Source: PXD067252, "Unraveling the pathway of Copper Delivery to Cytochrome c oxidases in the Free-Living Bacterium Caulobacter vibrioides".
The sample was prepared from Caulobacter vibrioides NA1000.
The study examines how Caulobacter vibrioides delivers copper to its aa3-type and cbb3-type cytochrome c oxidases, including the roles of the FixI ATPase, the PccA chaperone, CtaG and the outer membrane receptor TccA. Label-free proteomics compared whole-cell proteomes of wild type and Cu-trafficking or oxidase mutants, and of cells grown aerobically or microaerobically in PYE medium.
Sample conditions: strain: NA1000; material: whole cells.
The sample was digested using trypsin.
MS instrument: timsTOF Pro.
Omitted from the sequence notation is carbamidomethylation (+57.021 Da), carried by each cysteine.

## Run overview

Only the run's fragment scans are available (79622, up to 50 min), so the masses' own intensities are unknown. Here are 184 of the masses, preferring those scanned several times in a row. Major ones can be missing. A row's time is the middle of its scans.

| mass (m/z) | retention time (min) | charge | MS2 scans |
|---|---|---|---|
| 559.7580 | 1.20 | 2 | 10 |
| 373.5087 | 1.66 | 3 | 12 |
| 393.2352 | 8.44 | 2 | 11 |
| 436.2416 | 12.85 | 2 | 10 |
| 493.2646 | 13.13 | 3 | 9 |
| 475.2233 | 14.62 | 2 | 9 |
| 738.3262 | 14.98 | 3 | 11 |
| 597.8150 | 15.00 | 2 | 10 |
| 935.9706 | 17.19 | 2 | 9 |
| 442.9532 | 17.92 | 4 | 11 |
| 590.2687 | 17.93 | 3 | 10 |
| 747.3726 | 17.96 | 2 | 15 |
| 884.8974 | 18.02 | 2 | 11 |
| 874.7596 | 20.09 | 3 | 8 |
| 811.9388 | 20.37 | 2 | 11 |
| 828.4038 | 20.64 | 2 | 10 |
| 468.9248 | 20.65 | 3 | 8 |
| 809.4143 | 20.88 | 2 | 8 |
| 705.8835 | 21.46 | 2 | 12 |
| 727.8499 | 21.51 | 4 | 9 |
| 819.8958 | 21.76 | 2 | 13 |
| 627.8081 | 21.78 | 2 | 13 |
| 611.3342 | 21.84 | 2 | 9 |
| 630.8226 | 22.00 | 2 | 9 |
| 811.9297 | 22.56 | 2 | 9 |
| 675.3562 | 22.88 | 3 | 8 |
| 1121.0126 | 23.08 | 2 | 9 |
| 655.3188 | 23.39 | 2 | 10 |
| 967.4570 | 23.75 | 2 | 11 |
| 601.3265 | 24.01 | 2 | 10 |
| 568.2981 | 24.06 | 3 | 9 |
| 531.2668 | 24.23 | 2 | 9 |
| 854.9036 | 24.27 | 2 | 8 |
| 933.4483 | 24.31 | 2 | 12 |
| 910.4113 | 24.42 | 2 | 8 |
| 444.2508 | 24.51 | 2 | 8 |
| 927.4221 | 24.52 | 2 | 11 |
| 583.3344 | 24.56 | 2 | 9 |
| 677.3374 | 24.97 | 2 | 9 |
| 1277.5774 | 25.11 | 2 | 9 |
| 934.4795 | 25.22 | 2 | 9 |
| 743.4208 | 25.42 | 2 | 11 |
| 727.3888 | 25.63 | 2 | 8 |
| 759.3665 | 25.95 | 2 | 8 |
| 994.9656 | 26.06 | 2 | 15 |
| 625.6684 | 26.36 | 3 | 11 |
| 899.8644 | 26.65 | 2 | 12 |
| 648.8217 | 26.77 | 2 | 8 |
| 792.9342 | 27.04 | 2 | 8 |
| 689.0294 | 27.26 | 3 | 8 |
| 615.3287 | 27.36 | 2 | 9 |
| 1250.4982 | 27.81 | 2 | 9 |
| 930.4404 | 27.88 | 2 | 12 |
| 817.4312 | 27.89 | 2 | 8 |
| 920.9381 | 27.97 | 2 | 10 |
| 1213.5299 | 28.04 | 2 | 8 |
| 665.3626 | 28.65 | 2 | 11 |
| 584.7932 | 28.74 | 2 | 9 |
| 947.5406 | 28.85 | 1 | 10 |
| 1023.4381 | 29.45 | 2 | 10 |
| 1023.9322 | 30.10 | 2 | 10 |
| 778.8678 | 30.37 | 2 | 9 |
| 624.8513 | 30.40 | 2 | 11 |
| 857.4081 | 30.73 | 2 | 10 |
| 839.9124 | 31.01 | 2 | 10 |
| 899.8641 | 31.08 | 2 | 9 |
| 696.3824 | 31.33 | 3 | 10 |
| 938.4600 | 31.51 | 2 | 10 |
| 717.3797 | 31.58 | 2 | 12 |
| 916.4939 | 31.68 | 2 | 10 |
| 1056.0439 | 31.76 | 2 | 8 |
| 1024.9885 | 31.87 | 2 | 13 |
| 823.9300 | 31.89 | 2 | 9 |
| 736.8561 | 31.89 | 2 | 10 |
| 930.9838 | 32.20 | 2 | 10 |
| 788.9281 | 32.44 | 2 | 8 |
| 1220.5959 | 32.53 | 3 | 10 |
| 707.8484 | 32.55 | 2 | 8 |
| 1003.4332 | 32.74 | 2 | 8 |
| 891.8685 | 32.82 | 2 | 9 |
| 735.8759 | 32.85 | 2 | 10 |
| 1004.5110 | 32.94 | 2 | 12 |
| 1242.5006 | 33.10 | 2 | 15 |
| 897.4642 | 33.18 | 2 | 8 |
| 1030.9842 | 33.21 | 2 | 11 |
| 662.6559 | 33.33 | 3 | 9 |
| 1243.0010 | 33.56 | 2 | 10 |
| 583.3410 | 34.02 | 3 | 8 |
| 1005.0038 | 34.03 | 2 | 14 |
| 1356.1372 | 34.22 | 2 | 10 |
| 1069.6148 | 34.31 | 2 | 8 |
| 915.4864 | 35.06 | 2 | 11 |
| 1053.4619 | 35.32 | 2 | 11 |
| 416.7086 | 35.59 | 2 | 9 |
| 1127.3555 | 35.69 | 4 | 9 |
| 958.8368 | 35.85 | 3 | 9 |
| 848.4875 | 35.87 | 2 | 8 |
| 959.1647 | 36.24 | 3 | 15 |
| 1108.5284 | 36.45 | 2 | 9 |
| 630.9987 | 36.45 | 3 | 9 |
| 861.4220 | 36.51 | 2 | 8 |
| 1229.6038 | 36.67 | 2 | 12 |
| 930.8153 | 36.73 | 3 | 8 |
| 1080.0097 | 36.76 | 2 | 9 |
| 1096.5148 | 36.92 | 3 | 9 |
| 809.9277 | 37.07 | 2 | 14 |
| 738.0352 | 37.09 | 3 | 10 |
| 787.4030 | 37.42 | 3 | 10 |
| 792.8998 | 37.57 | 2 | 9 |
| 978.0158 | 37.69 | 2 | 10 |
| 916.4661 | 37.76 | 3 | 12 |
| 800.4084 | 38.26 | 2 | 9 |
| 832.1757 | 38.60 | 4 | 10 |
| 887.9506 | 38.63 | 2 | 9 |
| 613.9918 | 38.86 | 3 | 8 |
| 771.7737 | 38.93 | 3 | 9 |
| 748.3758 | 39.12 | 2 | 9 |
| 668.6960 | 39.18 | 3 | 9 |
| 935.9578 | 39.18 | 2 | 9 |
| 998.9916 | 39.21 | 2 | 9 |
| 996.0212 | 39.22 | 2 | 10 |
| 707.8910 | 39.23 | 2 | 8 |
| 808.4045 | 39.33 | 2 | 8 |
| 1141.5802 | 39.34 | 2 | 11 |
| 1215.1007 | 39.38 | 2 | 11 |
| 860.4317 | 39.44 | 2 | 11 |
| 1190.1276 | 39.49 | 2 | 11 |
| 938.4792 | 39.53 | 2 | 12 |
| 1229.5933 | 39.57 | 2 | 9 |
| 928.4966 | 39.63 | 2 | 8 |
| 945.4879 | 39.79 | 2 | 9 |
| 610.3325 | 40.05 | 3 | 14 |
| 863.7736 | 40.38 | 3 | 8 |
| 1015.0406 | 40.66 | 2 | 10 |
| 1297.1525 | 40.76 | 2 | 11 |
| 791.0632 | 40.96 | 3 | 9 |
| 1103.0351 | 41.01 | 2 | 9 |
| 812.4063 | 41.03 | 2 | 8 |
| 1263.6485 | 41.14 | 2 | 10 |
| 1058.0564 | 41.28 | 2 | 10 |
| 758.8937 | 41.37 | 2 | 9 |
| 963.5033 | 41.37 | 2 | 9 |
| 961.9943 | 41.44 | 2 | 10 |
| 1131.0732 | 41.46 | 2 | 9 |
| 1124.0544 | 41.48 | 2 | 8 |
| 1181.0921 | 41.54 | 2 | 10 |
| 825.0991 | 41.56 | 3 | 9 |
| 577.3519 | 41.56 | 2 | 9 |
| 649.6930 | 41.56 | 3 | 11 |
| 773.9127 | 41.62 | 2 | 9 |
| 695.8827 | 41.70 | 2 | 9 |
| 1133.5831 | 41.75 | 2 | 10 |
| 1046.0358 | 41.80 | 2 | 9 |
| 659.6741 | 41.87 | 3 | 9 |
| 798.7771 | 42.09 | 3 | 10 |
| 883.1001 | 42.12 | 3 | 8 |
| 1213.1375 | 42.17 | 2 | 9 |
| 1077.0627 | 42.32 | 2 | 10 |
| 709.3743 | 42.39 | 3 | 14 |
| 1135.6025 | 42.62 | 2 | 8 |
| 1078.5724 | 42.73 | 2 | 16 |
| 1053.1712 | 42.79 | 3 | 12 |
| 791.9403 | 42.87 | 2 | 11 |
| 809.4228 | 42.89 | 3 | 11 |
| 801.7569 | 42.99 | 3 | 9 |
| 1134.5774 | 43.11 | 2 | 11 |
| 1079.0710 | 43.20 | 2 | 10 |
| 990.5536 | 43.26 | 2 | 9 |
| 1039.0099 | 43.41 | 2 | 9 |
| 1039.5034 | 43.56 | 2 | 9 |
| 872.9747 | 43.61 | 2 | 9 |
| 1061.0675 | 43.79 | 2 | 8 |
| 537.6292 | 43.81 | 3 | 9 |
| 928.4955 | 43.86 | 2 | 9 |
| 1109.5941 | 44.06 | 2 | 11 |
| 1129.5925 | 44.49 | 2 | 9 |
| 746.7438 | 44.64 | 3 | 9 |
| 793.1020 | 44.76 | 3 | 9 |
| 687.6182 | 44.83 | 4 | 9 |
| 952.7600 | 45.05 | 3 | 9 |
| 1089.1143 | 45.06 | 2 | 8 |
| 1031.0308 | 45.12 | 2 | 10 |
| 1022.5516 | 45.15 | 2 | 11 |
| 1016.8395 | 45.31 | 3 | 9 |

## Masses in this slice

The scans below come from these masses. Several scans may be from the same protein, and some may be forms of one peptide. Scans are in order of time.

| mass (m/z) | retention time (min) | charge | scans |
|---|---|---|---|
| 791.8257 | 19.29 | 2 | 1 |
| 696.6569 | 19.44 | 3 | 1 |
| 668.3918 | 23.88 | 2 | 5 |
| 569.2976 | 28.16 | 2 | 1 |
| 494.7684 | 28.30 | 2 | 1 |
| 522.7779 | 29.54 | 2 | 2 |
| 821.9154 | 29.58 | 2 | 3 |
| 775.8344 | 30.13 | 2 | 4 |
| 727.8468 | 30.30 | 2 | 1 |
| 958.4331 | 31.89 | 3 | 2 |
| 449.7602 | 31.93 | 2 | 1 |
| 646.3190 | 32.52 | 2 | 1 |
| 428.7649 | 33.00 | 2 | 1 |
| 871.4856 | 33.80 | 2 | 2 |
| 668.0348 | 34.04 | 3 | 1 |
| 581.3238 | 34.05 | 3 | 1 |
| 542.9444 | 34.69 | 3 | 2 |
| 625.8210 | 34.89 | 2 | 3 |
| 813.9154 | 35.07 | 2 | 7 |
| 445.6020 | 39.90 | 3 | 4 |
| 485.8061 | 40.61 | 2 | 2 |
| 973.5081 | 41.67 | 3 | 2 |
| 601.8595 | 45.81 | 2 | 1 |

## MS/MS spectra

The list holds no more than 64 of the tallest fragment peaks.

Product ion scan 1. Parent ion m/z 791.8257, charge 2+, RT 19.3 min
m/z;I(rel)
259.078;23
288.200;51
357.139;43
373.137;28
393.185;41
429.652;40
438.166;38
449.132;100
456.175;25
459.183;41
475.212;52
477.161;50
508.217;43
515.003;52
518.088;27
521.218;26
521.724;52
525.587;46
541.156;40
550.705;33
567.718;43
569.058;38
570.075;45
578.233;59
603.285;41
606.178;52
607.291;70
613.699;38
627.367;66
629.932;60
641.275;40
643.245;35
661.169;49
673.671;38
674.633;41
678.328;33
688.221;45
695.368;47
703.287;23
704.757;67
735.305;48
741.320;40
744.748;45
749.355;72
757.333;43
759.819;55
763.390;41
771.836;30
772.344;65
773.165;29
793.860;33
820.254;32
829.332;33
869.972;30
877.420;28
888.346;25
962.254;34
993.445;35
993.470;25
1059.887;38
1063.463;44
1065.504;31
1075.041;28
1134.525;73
Peaks accounted for: [(393.19, "y3"), (508.22, "y4"), (607.29, "y5"), (678.33, "y6"), (749.36, "y7"), (877.42, "y8"), (1063.46, "y10"), (1134.53, "y11"), (641.28, "y12^2+"), (449.13, "b4"), (456.18, "b5-64"), (688.22, "b7-18")]
First choice: GDEM(+15.99)AADQAAVDAM(+15.99)R, 99%
Protein: Fructose-1,6-bisphosphatase (glpX, A0A0H3C840)

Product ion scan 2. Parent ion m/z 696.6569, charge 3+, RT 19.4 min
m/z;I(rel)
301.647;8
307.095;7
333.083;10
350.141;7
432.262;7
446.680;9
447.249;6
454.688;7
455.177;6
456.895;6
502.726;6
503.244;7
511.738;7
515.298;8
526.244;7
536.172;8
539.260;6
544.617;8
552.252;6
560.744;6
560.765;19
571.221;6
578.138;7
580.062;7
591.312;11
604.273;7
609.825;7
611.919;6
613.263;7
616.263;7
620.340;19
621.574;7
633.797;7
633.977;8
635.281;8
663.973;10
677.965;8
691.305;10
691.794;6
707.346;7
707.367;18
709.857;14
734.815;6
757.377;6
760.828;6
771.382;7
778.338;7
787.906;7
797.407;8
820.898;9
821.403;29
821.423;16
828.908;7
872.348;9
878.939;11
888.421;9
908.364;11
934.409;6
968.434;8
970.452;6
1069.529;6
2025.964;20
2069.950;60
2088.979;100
Peaks accounted for: [(432.26, "y4"), (620.34, "y6"), (707.37, "y7"), (821.40, "y8"), (968.43, "y9"), (709.86, "y13^2+"), (828.91, "y15^2+"), (333.08, "b3"), (908.36, "b8"), (454.69, "b8^2+"), (560.77, "b10^2+"), (691.31, "b12^2+"), (734.82, "b13^2+"), (778.34, "b14^2+"), (515.30, "y5-18")]
First choice: DGCVHTHTLVM(+15.99)NSSTGTVR, 99%
Protein: Fructose-1,6-bisphosphatase (glpX, A0A0H3C840)

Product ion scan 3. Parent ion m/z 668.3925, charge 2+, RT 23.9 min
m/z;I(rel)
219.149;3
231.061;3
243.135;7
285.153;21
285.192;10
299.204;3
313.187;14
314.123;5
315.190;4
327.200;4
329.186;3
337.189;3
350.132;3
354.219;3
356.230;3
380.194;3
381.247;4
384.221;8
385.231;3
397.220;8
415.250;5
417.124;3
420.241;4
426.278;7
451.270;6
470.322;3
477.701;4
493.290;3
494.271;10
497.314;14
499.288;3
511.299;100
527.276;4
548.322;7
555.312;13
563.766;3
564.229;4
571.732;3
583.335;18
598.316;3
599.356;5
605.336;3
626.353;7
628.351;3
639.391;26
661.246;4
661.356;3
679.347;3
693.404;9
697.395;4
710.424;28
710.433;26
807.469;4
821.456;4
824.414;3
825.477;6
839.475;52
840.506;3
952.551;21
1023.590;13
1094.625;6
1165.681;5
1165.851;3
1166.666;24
Peaks accounted for: [(511.30, "y5"), (639.39, "y6"), (710.43, "y7"), (839.48, "y8"), (420.24, "y8^2+"), (952.55, "y9"), (1023.59, "y10"), (1094.63, "y11"), (1165.68, "y12"), (583.34, "y12^2+"), (313.19, "b4"), (384.22, "b5"), (497.31, "b6"), (626.35, "b7"), (697.40, "b8"), (825.48, "b9"), (397.22, "y4-17"), (494.27, "y5-17"), (693.40, "y7-17"), (821.46, "y8-18"), (807.47, "b9-18"), (285.19, "a4"), (356.23, "a5"), (243.14, "internal LE"), (327.20, "internal AAAL"), (337.19, "internal PPAA")]
First choice: AVAAALEAKPPAAR, 99%
Protein: Triosephosphate isomerase (tpiA, Q9A733)

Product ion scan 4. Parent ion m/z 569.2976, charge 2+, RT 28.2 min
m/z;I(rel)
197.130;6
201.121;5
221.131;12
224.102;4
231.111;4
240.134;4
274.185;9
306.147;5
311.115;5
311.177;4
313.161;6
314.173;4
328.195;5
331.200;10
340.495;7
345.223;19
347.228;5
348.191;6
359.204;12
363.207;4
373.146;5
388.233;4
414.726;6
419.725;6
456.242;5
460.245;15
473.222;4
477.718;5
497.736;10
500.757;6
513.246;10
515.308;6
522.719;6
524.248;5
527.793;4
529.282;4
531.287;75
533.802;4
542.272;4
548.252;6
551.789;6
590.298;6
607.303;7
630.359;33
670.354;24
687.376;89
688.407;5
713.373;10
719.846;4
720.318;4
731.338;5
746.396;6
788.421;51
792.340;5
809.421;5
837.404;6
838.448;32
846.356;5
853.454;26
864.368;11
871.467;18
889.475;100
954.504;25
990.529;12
Peaks accounted for: no ion series assigned
First choice: none found

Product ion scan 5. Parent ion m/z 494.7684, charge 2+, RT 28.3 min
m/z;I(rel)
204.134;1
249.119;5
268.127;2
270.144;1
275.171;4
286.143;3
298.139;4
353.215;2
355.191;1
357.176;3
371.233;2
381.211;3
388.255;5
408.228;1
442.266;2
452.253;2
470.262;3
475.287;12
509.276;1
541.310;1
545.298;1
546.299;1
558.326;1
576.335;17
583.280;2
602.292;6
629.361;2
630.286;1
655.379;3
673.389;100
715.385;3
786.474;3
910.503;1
Peaks accounted for: [(204.13, "y2"), (275.17, "y3"), (388.26, "y4"), (475.29, "y5"), (576.34, "y6"), (673.39, "y7"), (786.47, "y8"), (371.23, "y4-17"), (558.33, "y6-18"), (655.38, "y7-18"), (298.14, "b3-18"), (470.26, "internal PTSLA")]
First choice: DSLPTSLAGK, 99%
Protein: Triosephosphate isomerase (tpiA, Q9A733)

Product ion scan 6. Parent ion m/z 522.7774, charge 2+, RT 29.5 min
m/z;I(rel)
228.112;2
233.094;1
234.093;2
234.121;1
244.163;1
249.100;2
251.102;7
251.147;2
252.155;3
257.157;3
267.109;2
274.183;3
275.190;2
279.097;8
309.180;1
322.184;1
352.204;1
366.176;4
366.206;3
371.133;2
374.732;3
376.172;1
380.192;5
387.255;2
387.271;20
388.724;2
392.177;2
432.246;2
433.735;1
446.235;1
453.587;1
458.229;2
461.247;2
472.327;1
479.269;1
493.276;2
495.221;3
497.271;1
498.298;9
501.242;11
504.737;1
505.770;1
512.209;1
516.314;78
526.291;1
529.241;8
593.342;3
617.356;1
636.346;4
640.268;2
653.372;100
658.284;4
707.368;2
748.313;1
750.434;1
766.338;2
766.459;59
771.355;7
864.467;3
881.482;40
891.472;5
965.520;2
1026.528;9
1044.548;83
Peaks accounted for: [(274.18, "y2"), (387.27, "y3"), (516.31, "y4"), (653.37, "y5"), (766.46, "y6"), (881.48, "y7"), (279.10, "b2"), (392.18, "b3"), (529.24, "b4"), (658.28, "b5"), (771.36, "b6"), (257.16, "y2-17"), (498.30, "y4-18"), (636.35, "y5-17"), (374.73, "y6-18^2+"), (864.47, "y7-17"), (432.25, "y7-18^2+"), (640.27, "b5-18"), (251.10, "a2"), (501.24, "a4"), (1044.55, "p"), (249.10, "internal HE-18"), (267.11, "internal HE"), (366.18, "internal DLH"), (380.19, "internal LHE"), (493.28, "internal LHEI"), (495.22, "internal DLHE")]
First choice: YDLHEIVR, 99%
Protein: Fructose-1,6-bisphosphatase (glpX, A0A0H3C840)

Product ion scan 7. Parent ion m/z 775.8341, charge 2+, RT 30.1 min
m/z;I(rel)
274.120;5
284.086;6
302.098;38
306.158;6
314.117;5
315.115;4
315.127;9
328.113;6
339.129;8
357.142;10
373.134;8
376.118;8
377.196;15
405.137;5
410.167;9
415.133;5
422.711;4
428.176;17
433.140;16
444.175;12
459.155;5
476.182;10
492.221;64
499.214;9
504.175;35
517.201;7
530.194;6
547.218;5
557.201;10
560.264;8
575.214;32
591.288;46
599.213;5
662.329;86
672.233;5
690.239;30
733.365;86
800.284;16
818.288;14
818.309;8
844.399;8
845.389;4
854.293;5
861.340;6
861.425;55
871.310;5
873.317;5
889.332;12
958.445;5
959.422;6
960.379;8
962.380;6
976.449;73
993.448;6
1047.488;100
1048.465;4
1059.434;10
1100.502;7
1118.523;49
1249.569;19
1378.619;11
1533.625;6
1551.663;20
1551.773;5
Peaks accounted for: [(306.16, "y2"), (377.20, "y3"), (492.22, "y4"), (591.29, "y5"), (662.33, "y6"), (733.37, "y7"), (861.43, "y8"), (976.45, "y9"), (1047.49, "y10"), (1118.52, "y11"), (1249.57, "y12"), (1378.62, "y13"), (302.10, "b3"), (433.14, "b4"), (504.18, "b5"), (575.21, "b6"), (690.24, "b7"), (818.29, "b8"), (889.33, "b9"), (960.38, "b10"), (1059.43, "b11"), (844.40, "y8-17"), (958.45, "y9-18"), (959.42, "y9-17"), (1100.50, "y11-18"), (284.09, "b3-18"), (415.13, "b4-18"), (557.20, "b6-18"), (672.23, "b7-18"), (800.28, "b8-18"), (476.18, "a5"), (547.22, "a6"), (861.34, "a9"), (274.12, "internal MAA"), (315.13, "internal ADQ"), (376.12, "internal DEM")]
First choice: GDEMAADQAAVDAMR, 99%
Protein: Fructose-1,6-bisphosphatase (glpX, A0A0H3C840)

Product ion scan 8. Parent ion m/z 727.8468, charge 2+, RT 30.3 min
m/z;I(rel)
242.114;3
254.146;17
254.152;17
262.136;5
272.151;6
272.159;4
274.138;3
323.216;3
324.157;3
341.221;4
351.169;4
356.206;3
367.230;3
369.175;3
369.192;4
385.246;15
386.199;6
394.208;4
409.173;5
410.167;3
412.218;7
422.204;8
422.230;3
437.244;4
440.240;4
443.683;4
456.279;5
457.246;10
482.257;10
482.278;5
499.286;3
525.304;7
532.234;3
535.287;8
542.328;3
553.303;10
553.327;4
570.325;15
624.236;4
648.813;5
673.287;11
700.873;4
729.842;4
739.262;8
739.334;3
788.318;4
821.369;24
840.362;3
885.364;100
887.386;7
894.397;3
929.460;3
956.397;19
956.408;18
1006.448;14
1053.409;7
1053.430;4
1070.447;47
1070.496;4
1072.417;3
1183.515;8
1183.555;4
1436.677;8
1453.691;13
Peaks accounted for: [(262.14, "y2"), (409.17, "y3"), (673.29, "y5"), (788.32, "y6"), (885.36, "y7"), (956.41, "y8"), (1070.45, "y9"), (1183.52, "y10"), (648.81, "y11^2+"), (272.16, "b3"), (385.25, "b4"), (499.29, "b5"), (570.33, "b6"), (821.37, "y7-64"), (1006.45, "y9-64"), (1053.41, "y9-17"), (254.15, "b3-18"), (367.23, "b4-18"), (482.26, "b5-17"), (553.30, "b6-17"), (542.33, "a6"), (341.22, "internal LLN"), (624.24, "internal PDTYM(+15.99)"), (739.26, "internal PDTYM(+15.99)D")]
First choice: GTLLNAPDTYM(+15.99)DK, 99%
Protein: Fructose-1,6-bisphosphatase (glpX, A0A0H3C840)

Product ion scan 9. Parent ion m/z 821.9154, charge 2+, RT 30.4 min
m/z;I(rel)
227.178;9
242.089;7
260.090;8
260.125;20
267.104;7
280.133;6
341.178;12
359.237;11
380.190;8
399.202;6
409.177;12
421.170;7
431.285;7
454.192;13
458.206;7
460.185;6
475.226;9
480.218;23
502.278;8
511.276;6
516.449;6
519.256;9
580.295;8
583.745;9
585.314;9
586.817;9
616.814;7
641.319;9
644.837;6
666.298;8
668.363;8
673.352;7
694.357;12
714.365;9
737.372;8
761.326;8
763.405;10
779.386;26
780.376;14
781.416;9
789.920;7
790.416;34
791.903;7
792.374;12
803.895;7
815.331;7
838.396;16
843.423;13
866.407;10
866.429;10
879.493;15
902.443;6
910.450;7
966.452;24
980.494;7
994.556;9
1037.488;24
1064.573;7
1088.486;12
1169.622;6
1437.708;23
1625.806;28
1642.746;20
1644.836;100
Peaks accounted for: [(359.24, "y3"), (714.37, "y6"), (843.42, "y7"), (1169.62, "y10"), (585.31, "y10^2+"), (260.13, "b3"), (341.18, "b4-18"), (789.92, "p-64^2+")]
First choice: TASVDNIVEM(+15.99)HAAIR, 90%
Protein: Triosephosphate isomerase (tpiA, Q9A733)

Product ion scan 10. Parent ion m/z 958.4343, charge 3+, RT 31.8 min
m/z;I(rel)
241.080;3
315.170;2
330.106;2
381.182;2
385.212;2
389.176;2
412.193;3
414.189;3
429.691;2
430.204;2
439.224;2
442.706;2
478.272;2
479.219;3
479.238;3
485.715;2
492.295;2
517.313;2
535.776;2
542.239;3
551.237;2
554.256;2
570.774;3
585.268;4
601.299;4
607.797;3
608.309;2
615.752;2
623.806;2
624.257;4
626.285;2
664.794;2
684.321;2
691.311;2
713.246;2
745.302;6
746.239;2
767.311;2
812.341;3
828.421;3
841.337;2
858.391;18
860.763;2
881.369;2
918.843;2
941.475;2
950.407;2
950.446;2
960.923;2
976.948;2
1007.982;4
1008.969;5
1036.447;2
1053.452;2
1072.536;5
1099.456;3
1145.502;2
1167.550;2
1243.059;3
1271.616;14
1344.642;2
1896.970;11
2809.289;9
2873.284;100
Peaks accounted for: [(585.27, "y5"), (745.30, "y6"), (858.39, "y7"), (429.69, "y7^2+"), (479.24, "y8^2+"), (535.78, "y9^2+"), (607.80, "y11^2+"), (1271.62, "y12"), (812.34, "b9"), (485.72, "b11^2+"), (1099.46, "b12"), (570.77, "y10-17^2+"), (881.37, "b10-18"), (2873.28, "p")]
First choice: SSGAHTGDVSAEM(+15.99)VADAGGSLVICGHSER, 90%
Protein: Triosephosphate isomerase (tpiA, Q9A733)

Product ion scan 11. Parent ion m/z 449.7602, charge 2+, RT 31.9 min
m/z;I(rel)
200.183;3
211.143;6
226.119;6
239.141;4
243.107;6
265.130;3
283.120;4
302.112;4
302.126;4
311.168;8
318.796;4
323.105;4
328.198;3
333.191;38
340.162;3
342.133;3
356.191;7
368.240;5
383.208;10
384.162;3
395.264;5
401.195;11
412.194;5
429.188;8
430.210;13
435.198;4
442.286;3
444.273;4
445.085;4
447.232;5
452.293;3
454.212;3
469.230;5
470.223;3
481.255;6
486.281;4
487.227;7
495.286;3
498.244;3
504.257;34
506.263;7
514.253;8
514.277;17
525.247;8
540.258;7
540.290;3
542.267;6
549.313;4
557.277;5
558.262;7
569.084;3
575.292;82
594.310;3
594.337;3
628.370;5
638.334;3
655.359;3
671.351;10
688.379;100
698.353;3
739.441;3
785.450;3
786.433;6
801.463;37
Peaks accounted for: [(333.19, "y2"), (447.23, "y3"), (504.26, "y4"), (575.29, "y5"), (688.38, "y6"), (801.46, "y7"), (211.14, "b2"), (395.26, "b4"), (452.29, "b5"), (430.21, "y3-17"), (487.23, "y4-17"), (558.26, "y5-17"), (671.35, "y6-17"), (549.31, "b6-17"), (243.11, "internal AGN"), (356.19, "internal IAGN"), (429.19, "internal AGNW")]
First choice: PLIAGNWK, 99%
Protein: Triosephosphate isomerase (tpiA, Q9A733)

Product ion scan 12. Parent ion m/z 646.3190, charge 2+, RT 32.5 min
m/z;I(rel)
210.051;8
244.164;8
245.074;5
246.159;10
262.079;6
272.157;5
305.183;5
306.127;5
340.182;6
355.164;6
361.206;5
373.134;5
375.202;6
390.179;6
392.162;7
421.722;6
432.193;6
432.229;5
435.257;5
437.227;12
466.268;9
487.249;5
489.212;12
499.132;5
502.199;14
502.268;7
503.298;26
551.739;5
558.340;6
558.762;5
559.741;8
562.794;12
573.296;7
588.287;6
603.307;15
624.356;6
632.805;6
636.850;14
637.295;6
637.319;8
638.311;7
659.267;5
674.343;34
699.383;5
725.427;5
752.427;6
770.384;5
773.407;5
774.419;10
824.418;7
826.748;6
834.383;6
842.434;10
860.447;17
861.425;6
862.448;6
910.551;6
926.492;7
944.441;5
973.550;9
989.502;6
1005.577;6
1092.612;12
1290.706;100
Peaks accounted for: [(246.16, "y2"), (375.20, "y3"), (603.31, "y5"), (674.34, "y6"), (773.41, "y7"), (860.45, "y8"), (973.55, "y9"), (432.19, "b4"), (842.43, "y8-18"), (421.72, "y8-18^2+"), (502.20, "b5-17"), (637.32, "p-18^2+")]
First choice: M(+15.99)NGLSVALDEAR, 99%
Protein: Triosephosphate isomerase (tpiA, Q9A733)

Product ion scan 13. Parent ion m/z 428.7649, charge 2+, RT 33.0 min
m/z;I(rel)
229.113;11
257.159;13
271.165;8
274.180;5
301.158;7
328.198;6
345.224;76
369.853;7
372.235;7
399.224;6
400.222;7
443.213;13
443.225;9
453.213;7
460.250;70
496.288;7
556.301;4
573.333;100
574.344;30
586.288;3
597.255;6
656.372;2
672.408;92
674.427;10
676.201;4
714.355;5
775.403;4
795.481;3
Peaks accounted for: [(345.22, "y3"), (460.25, "y4"), (573.33, "y5"), (672.41, "y6"), (257.16, "y2-17"), (328.20, "y3-17"), (443.23, "y4-17"), (556.30, "y5-17"), (399.22, "internal VLDA")]
First choice: ALVLDAVR, 99%
Protein: Fructose-1,6-bisphosphatase (glpX, A0A0H3C840)

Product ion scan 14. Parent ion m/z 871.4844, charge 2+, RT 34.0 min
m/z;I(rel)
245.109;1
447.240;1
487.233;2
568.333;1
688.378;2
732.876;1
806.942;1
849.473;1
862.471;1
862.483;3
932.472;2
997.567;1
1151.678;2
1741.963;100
Peaks accounted for: [(447.24, "y3"), (688.38, "y6"), (1151.68, "y10"), (487.23, "y4-17"), (862.48, "p-18^2+"), (1741.96, "p")]
First choice: TLSSTTPRPLIAGNWK, 60%
Protein: Triosephosphate isomerase (tpiA, Q9A733), if the peptide is right

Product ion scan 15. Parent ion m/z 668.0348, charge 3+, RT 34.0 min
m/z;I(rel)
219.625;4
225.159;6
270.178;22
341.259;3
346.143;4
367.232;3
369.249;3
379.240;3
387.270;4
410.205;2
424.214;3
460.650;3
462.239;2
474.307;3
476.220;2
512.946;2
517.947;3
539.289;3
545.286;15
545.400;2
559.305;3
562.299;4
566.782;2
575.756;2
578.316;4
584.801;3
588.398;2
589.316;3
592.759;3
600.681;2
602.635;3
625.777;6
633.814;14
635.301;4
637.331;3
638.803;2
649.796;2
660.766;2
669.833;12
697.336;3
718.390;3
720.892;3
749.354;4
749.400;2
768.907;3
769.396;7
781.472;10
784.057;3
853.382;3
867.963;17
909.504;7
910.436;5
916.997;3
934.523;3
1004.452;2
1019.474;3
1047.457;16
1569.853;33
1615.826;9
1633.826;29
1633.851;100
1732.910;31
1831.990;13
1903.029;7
Peaks accounted for: [(387.27, "y3"), (474.31, "y4"), (781.47, "y7"), (718.39, "y13^2+"), (768.91, "y14^2+"), (1633.85, "y15"), (1732.91, "y16"), (1831.99, "y17"), (1903.03, "y18"), (270.18, "b3"), (369.25, "b4"), (1615.83, "b16"), (1569.85, "y15-64"), (346.14, "internal PTM(+15.99)"), (367.23, "internal AVVP")]
First choice: VAVVPTM(+15.99)GALHEGHLSLVR, 99%
Protein: Pantothenate synthetase (panC, Q9A6C8)

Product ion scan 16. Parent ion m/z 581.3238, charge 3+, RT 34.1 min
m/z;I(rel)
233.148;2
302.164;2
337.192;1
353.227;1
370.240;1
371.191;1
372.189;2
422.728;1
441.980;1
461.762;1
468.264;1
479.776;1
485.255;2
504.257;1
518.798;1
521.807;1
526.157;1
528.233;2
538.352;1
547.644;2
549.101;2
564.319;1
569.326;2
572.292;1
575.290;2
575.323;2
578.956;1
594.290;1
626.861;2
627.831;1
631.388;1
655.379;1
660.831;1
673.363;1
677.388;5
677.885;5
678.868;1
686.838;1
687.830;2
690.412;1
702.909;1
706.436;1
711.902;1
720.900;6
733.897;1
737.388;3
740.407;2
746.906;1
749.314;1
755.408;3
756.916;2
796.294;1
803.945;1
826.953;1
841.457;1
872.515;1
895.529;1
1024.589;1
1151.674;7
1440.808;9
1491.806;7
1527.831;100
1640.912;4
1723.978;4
Peaks accounted for: [(504.26, "y4"), (575.29, "y5"), (1151.67, "y10"), (626.86, "y11^2+"), (677.39, "y12^2+"), (1440.81, "y13"), (720.90, "y13^2+"), (1527.83, "y14"), (1640.91, "y15"), (547.64, "y15^3+"), (422.73, "b8^2+"), (711.90, "y13-18^2+"), (755.41, "y14-18^2+"), (371.19, "b4-18"), (518.80, "b10-18^2+"), (575.32, "p-18^3+"), (677.89, "y12^2+ isotope")]
First choice: TLSSTTPRPLIAGNWK, 99%
Protein: Triosephosphate isomerase (tpiA, Q9A733)

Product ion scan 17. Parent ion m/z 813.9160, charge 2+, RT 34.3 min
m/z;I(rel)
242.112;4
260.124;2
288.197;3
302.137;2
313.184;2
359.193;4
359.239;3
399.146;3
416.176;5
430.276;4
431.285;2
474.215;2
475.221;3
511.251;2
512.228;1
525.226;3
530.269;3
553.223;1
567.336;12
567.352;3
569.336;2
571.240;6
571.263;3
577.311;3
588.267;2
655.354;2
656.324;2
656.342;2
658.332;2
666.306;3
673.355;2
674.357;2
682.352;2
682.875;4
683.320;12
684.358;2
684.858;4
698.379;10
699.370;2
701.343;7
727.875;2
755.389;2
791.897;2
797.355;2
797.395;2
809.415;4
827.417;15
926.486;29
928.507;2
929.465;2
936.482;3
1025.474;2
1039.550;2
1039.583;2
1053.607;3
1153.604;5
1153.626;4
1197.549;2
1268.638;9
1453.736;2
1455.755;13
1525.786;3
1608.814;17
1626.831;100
Against scan 9, the neutral mass is about 16.00 Da lighter. The peaks in common include that scan's b3 and y3. Shifted by that mass, divided by the ion's charge: scan 9's y6 to 698.38, y7 to 827.42, y10 to 1153.60, y10^2+ to 577.31.
Peaks accounted for: [(359.24, "y3"), (430.28, "y4"), (567.34, "y5"), (698.38, "y6"), (827.42, "y7"), (926.49, "y8"), (1039.58, "y9"), (1153.60, "y10"), (577.31, "y10^2+"), (1268.64, "y11"), (684.36, "y12^2+"), (727.88, "y13^2+"), (1525.79, "y14"), (260.12, "b3"), (359.19, "b4"), (474.22, "b5"), (588.27, "b6"), (701.34, "b7"), (929.47, "b9"), (1197.55, "b11"), (809.42, "y7-18"), (242.11, "b3-18"), (571.24, "b6-17"), (673.36, "a7"), (1626.83, "p"), (302.14, "internal SVD"), (416.18, "internal SVDN")]
First choice: TASVDNIVEMHAAIR, 99%
Protein: Triosephosphate isomerase (tpiA, Q9A733)

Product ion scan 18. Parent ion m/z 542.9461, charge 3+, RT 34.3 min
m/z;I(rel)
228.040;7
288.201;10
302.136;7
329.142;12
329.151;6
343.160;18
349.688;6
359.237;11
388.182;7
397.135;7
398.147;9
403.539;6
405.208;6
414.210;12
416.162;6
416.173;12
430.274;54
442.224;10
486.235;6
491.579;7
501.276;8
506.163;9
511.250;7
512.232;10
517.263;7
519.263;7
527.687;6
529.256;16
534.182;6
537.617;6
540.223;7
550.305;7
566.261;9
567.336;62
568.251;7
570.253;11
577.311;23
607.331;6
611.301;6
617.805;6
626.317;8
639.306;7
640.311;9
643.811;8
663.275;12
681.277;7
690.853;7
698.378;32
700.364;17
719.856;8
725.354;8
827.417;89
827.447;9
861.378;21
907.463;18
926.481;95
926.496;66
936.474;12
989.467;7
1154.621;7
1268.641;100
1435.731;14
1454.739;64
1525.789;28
Same neutral mass as scan 17, at another charge and at about the same time. Shared peaks include that scan's y4, y5, y6, y7, y8, y10^2+, y11 and y14.
Peaks accounted for: [(288.20, "y2"), (359.24, "y3"), (430.27, "y4"), (567.34, "y5"), (698.38, "y6"), (349.69, "y6^2+"), (827.42, "y7"), (414.21, "y7^2+"), (926.48, "y8"), (577.31, "y10^2+"), (1268.64, "y11"), (1454.74, "y13"), (1525.79, "y14"), (550.31, "y5-17"), (405.21, "y7-18^2+"), (626.32, "y11-17^2+"), (570.25, "b6-18"), (302.14, "internal SVD"), (329.14, "internal VDN"), (343.16, "internal DNI"), (398.15, "internal EMH")]
First choice: TASVDNIVEMHAAIR, 99%
Protein: Triosephosphate isomerase (tpiA, Q9A733)

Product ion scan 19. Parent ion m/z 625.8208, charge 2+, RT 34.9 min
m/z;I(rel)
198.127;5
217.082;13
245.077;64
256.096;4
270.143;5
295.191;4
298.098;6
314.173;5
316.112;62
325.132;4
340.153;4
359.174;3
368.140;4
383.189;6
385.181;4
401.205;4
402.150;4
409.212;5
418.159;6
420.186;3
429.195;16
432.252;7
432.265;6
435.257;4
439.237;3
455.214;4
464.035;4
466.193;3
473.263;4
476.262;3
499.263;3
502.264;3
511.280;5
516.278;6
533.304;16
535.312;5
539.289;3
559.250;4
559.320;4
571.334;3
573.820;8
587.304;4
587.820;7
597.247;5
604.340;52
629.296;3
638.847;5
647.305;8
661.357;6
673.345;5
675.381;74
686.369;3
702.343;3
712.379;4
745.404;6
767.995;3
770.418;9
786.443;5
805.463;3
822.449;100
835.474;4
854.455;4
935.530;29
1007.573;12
Peaks accounted for: [(432.25, "y4"), (533.30, "y5"), (604.34, "y6"), (675.38, "y7"), (822.45, "y8"), (935.53, "y9"), (245.08, "b2"), (316.11, "b3"), (429.20, "b4"), (647.31, "b6"), (516.28, "y5-17"), (587.30, "y6-17"), (298.10, "b3-18"), (629.30, "b6-18"), (217.08, "a2"), (401.21, "a4"), (314.17, "internal EAI")]
First choice: DEAIFAATGVTR, 99%
Protein: Fructose-1,6-bisphosphatase (glpX, A0A0H3C840)

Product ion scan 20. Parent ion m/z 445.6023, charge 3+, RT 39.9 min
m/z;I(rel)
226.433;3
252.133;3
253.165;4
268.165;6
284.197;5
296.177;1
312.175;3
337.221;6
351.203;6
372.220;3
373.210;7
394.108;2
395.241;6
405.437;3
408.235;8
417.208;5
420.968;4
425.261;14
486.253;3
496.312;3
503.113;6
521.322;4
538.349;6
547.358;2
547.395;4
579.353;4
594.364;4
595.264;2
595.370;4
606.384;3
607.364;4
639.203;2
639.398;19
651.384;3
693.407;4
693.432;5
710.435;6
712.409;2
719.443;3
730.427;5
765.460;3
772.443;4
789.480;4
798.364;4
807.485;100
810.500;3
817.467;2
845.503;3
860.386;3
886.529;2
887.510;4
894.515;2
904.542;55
Peaks accounted for: [(312.18, "y2"), (425.26, "y3"), (538.35, "y4"), (639.40, "y5"), (710.44, "y6"), (807.49, "y7"), (904.54, "y8"), (284.20, "b3"), (408.24, "y3-17"), (521.32, "y4-17"), (693.41, "y6-17"), (789.48, "y7-18"), (395.24, "y7-18^2+"), (886.53, "y8-18"), (887.51, "y8-17"), (607.36, "b6-18"), (496.31, "internal PATLL")]
First choice: VAIFPPATLLHR, 99%
Protein: Triosephosphate isomerase (tpiA, Q9A733)

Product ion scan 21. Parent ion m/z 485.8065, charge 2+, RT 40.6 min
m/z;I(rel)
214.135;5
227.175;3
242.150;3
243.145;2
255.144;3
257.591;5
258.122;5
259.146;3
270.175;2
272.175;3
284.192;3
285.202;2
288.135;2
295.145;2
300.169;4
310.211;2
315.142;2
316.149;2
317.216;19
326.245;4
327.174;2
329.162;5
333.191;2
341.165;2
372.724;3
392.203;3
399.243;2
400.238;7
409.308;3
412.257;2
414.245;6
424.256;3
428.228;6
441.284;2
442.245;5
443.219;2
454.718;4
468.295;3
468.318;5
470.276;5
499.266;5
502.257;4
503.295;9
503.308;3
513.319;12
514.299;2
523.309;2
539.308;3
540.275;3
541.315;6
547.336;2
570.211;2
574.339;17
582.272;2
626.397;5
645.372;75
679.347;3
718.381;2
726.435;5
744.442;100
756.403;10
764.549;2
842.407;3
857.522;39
Peaks accounted for: [(317.22, "y3"), (503.30, "y4"), (574.34, "y5"), (645.37, "y6"), (744.44, "y7"), (372.72, "y7^2+"), (857.52, "y8"), (227.18, "b2"), (326.25, "b3"), (468.32, "b5"), (242.15, "internal VAA"), (258.12, "internal AW"), (272.18, "internal WL-28"), (300.17, "internal WL"), (329.16, "internal AAW"), (428.23, "internal VAAW"), (442.25, "internal AAWL")]
First choice: ILVAAWLGK, 99%
Protein: Pantothenate synthetase (panC, Q9A6C8)

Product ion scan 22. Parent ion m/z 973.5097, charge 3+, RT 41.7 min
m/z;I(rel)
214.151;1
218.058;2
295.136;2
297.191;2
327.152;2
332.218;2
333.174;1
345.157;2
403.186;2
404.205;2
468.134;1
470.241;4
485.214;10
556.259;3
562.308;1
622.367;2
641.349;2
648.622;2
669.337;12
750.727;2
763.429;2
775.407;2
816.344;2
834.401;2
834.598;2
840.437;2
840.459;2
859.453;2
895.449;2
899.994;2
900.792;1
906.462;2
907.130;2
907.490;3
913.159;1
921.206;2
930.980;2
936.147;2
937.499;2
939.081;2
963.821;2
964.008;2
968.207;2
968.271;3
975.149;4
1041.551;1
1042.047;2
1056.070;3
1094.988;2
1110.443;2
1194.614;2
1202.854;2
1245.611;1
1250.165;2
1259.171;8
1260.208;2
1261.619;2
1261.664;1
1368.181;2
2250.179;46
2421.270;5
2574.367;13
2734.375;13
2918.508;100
Peaks accounted for: [(333.17, "y3"), (1041.55, "y20^2+"), (2250.18, "y22"), (1259.17, "y25^2+"), (2574.37, "y26"), (2734.38, "y27"), (345.16, "b3"), (556.26, "b6"), (669.34, "b7"), (930.98, "b19^2+"), (840.44, "y16-18^2+"), (1250.17, "y25-18^2+"), (327.15, "b3-18"), (2918.51, "p"), (1042.05, "y20^2+ isotope")]
First choice: IACGPGLPAGVIDLDRSPAENIQAVADAK, 90%
Protein: Fructose-1,6-bisphosphatase (glpX, A0A0H3C840)

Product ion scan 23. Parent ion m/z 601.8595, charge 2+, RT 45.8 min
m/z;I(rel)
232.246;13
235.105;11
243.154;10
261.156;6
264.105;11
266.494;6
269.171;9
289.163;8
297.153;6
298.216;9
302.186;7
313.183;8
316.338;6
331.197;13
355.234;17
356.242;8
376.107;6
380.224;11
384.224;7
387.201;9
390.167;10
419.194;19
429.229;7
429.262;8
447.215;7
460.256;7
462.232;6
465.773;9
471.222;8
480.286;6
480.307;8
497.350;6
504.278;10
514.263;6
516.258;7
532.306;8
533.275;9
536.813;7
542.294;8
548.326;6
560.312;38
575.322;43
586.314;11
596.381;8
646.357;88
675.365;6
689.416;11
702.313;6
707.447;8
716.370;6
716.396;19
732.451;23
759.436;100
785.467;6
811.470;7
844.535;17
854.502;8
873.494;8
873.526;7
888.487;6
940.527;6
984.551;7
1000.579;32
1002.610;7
Peaks accounted for: [(331.20, "y3"), (462.23, "b4"), (575.32, "b5"), (646.36, "b6"), (759.44, "b7"), (380.22, "b7^2+"), (1000.58, "b9"), (297.15, "b3-18"), (854.50, "b8-18"), (355.23, "internal IIQ"), (504.28, "internal KDFL")]
First choice: AKDFLAIIQAL, 99%
Protein: Triosephosphate isomerase (tpiA, Q9A733)

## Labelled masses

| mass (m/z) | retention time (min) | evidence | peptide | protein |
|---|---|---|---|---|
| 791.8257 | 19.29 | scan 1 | GDEM(+15.99)AADQAAVDAM(+15.99)R | glpX |
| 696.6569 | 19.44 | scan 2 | DGCVHTHTLVM(+15.99)NSSTGTVR | glpX |
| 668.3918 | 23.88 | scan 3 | AVAAALEAKPPAAR | tpiA |
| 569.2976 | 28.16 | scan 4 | no label | - |
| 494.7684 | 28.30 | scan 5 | DSLPTSLAGK | tpiA |
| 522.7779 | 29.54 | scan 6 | YDLHEIVR | glpX |
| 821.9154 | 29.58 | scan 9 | TASVDNIVEM(+15.99)HAAIR | tpiA |
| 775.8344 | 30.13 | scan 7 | GDEMAADQAAVDAMR | glpX |
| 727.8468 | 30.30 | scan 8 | GTLLNAPDTYM(+15.99)DK | glpX |
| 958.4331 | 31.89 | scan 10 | SSGAHTGDVSAEM(+15.99)VADAGGSLVICGHSER | tpiA |
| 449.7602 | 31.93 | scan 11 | PLIAGNWK | tpiA |
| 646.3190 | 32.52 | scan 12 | M(+15.99)NGLSVALDEAR | tpiA |
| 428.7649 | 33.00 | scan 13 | ALVLDAVR | glpX |
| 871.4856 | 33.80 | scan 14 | TLSSTTPRPLIAGNWK (uncertain) | tpiA, if the peptide is right |
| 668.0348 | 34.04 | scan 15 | VAVVPTM(+15.99)GALHEGHLSLVR | panC |
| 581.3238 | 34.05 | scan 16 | TLSSTTPRPLIAGNWK | tpiA |
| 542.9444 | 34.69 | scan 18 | TASVDNIVEMHAAIR | tpiA |
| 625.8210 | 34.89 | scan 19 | DEAIFAATGVTR | glpX |
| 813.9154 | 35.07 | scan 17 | TASVDNIVEMHAAIR | tpiA |
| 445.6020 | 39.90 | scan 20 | VAIFPPATLLHR | tpiA |
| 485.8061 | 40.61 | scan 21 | ILVAAWLGK | panC |
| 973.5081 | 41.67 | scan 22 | IACGPGLPAGVIDLDRSPAENIQAVADAK | glpX |
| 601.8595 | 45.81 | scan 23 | AKDFLAIIQAL | tpiA |

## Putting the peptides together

- Scans 1, 2, 6, 7, 8, 13, 19 and 22: 7 peptides of Fructose-1,6-bisphosphatase (glpX, A0A0H3C840). These scans cover residues 9-16, 32-46, 115-156, 261-280 and 291-309 of its 317 residues.
- Scans 3, 5, 9, 10, 11, 12, 16, 17, 18, 20 and 23: 9 peptides of Triosephosphate isomerase (tpiA, Q9A733). These scans cover residues 2-55, 76-104, 155-164, 181-195 and 243-253 of its 253 residues. Scan 14 may belong here too.
- Scans 15 and 21: 2 peptides of Pantothenate synthetase (panC, Q9A6C8). These scans cover residues 27-45 and 267-275 of its 285 residues.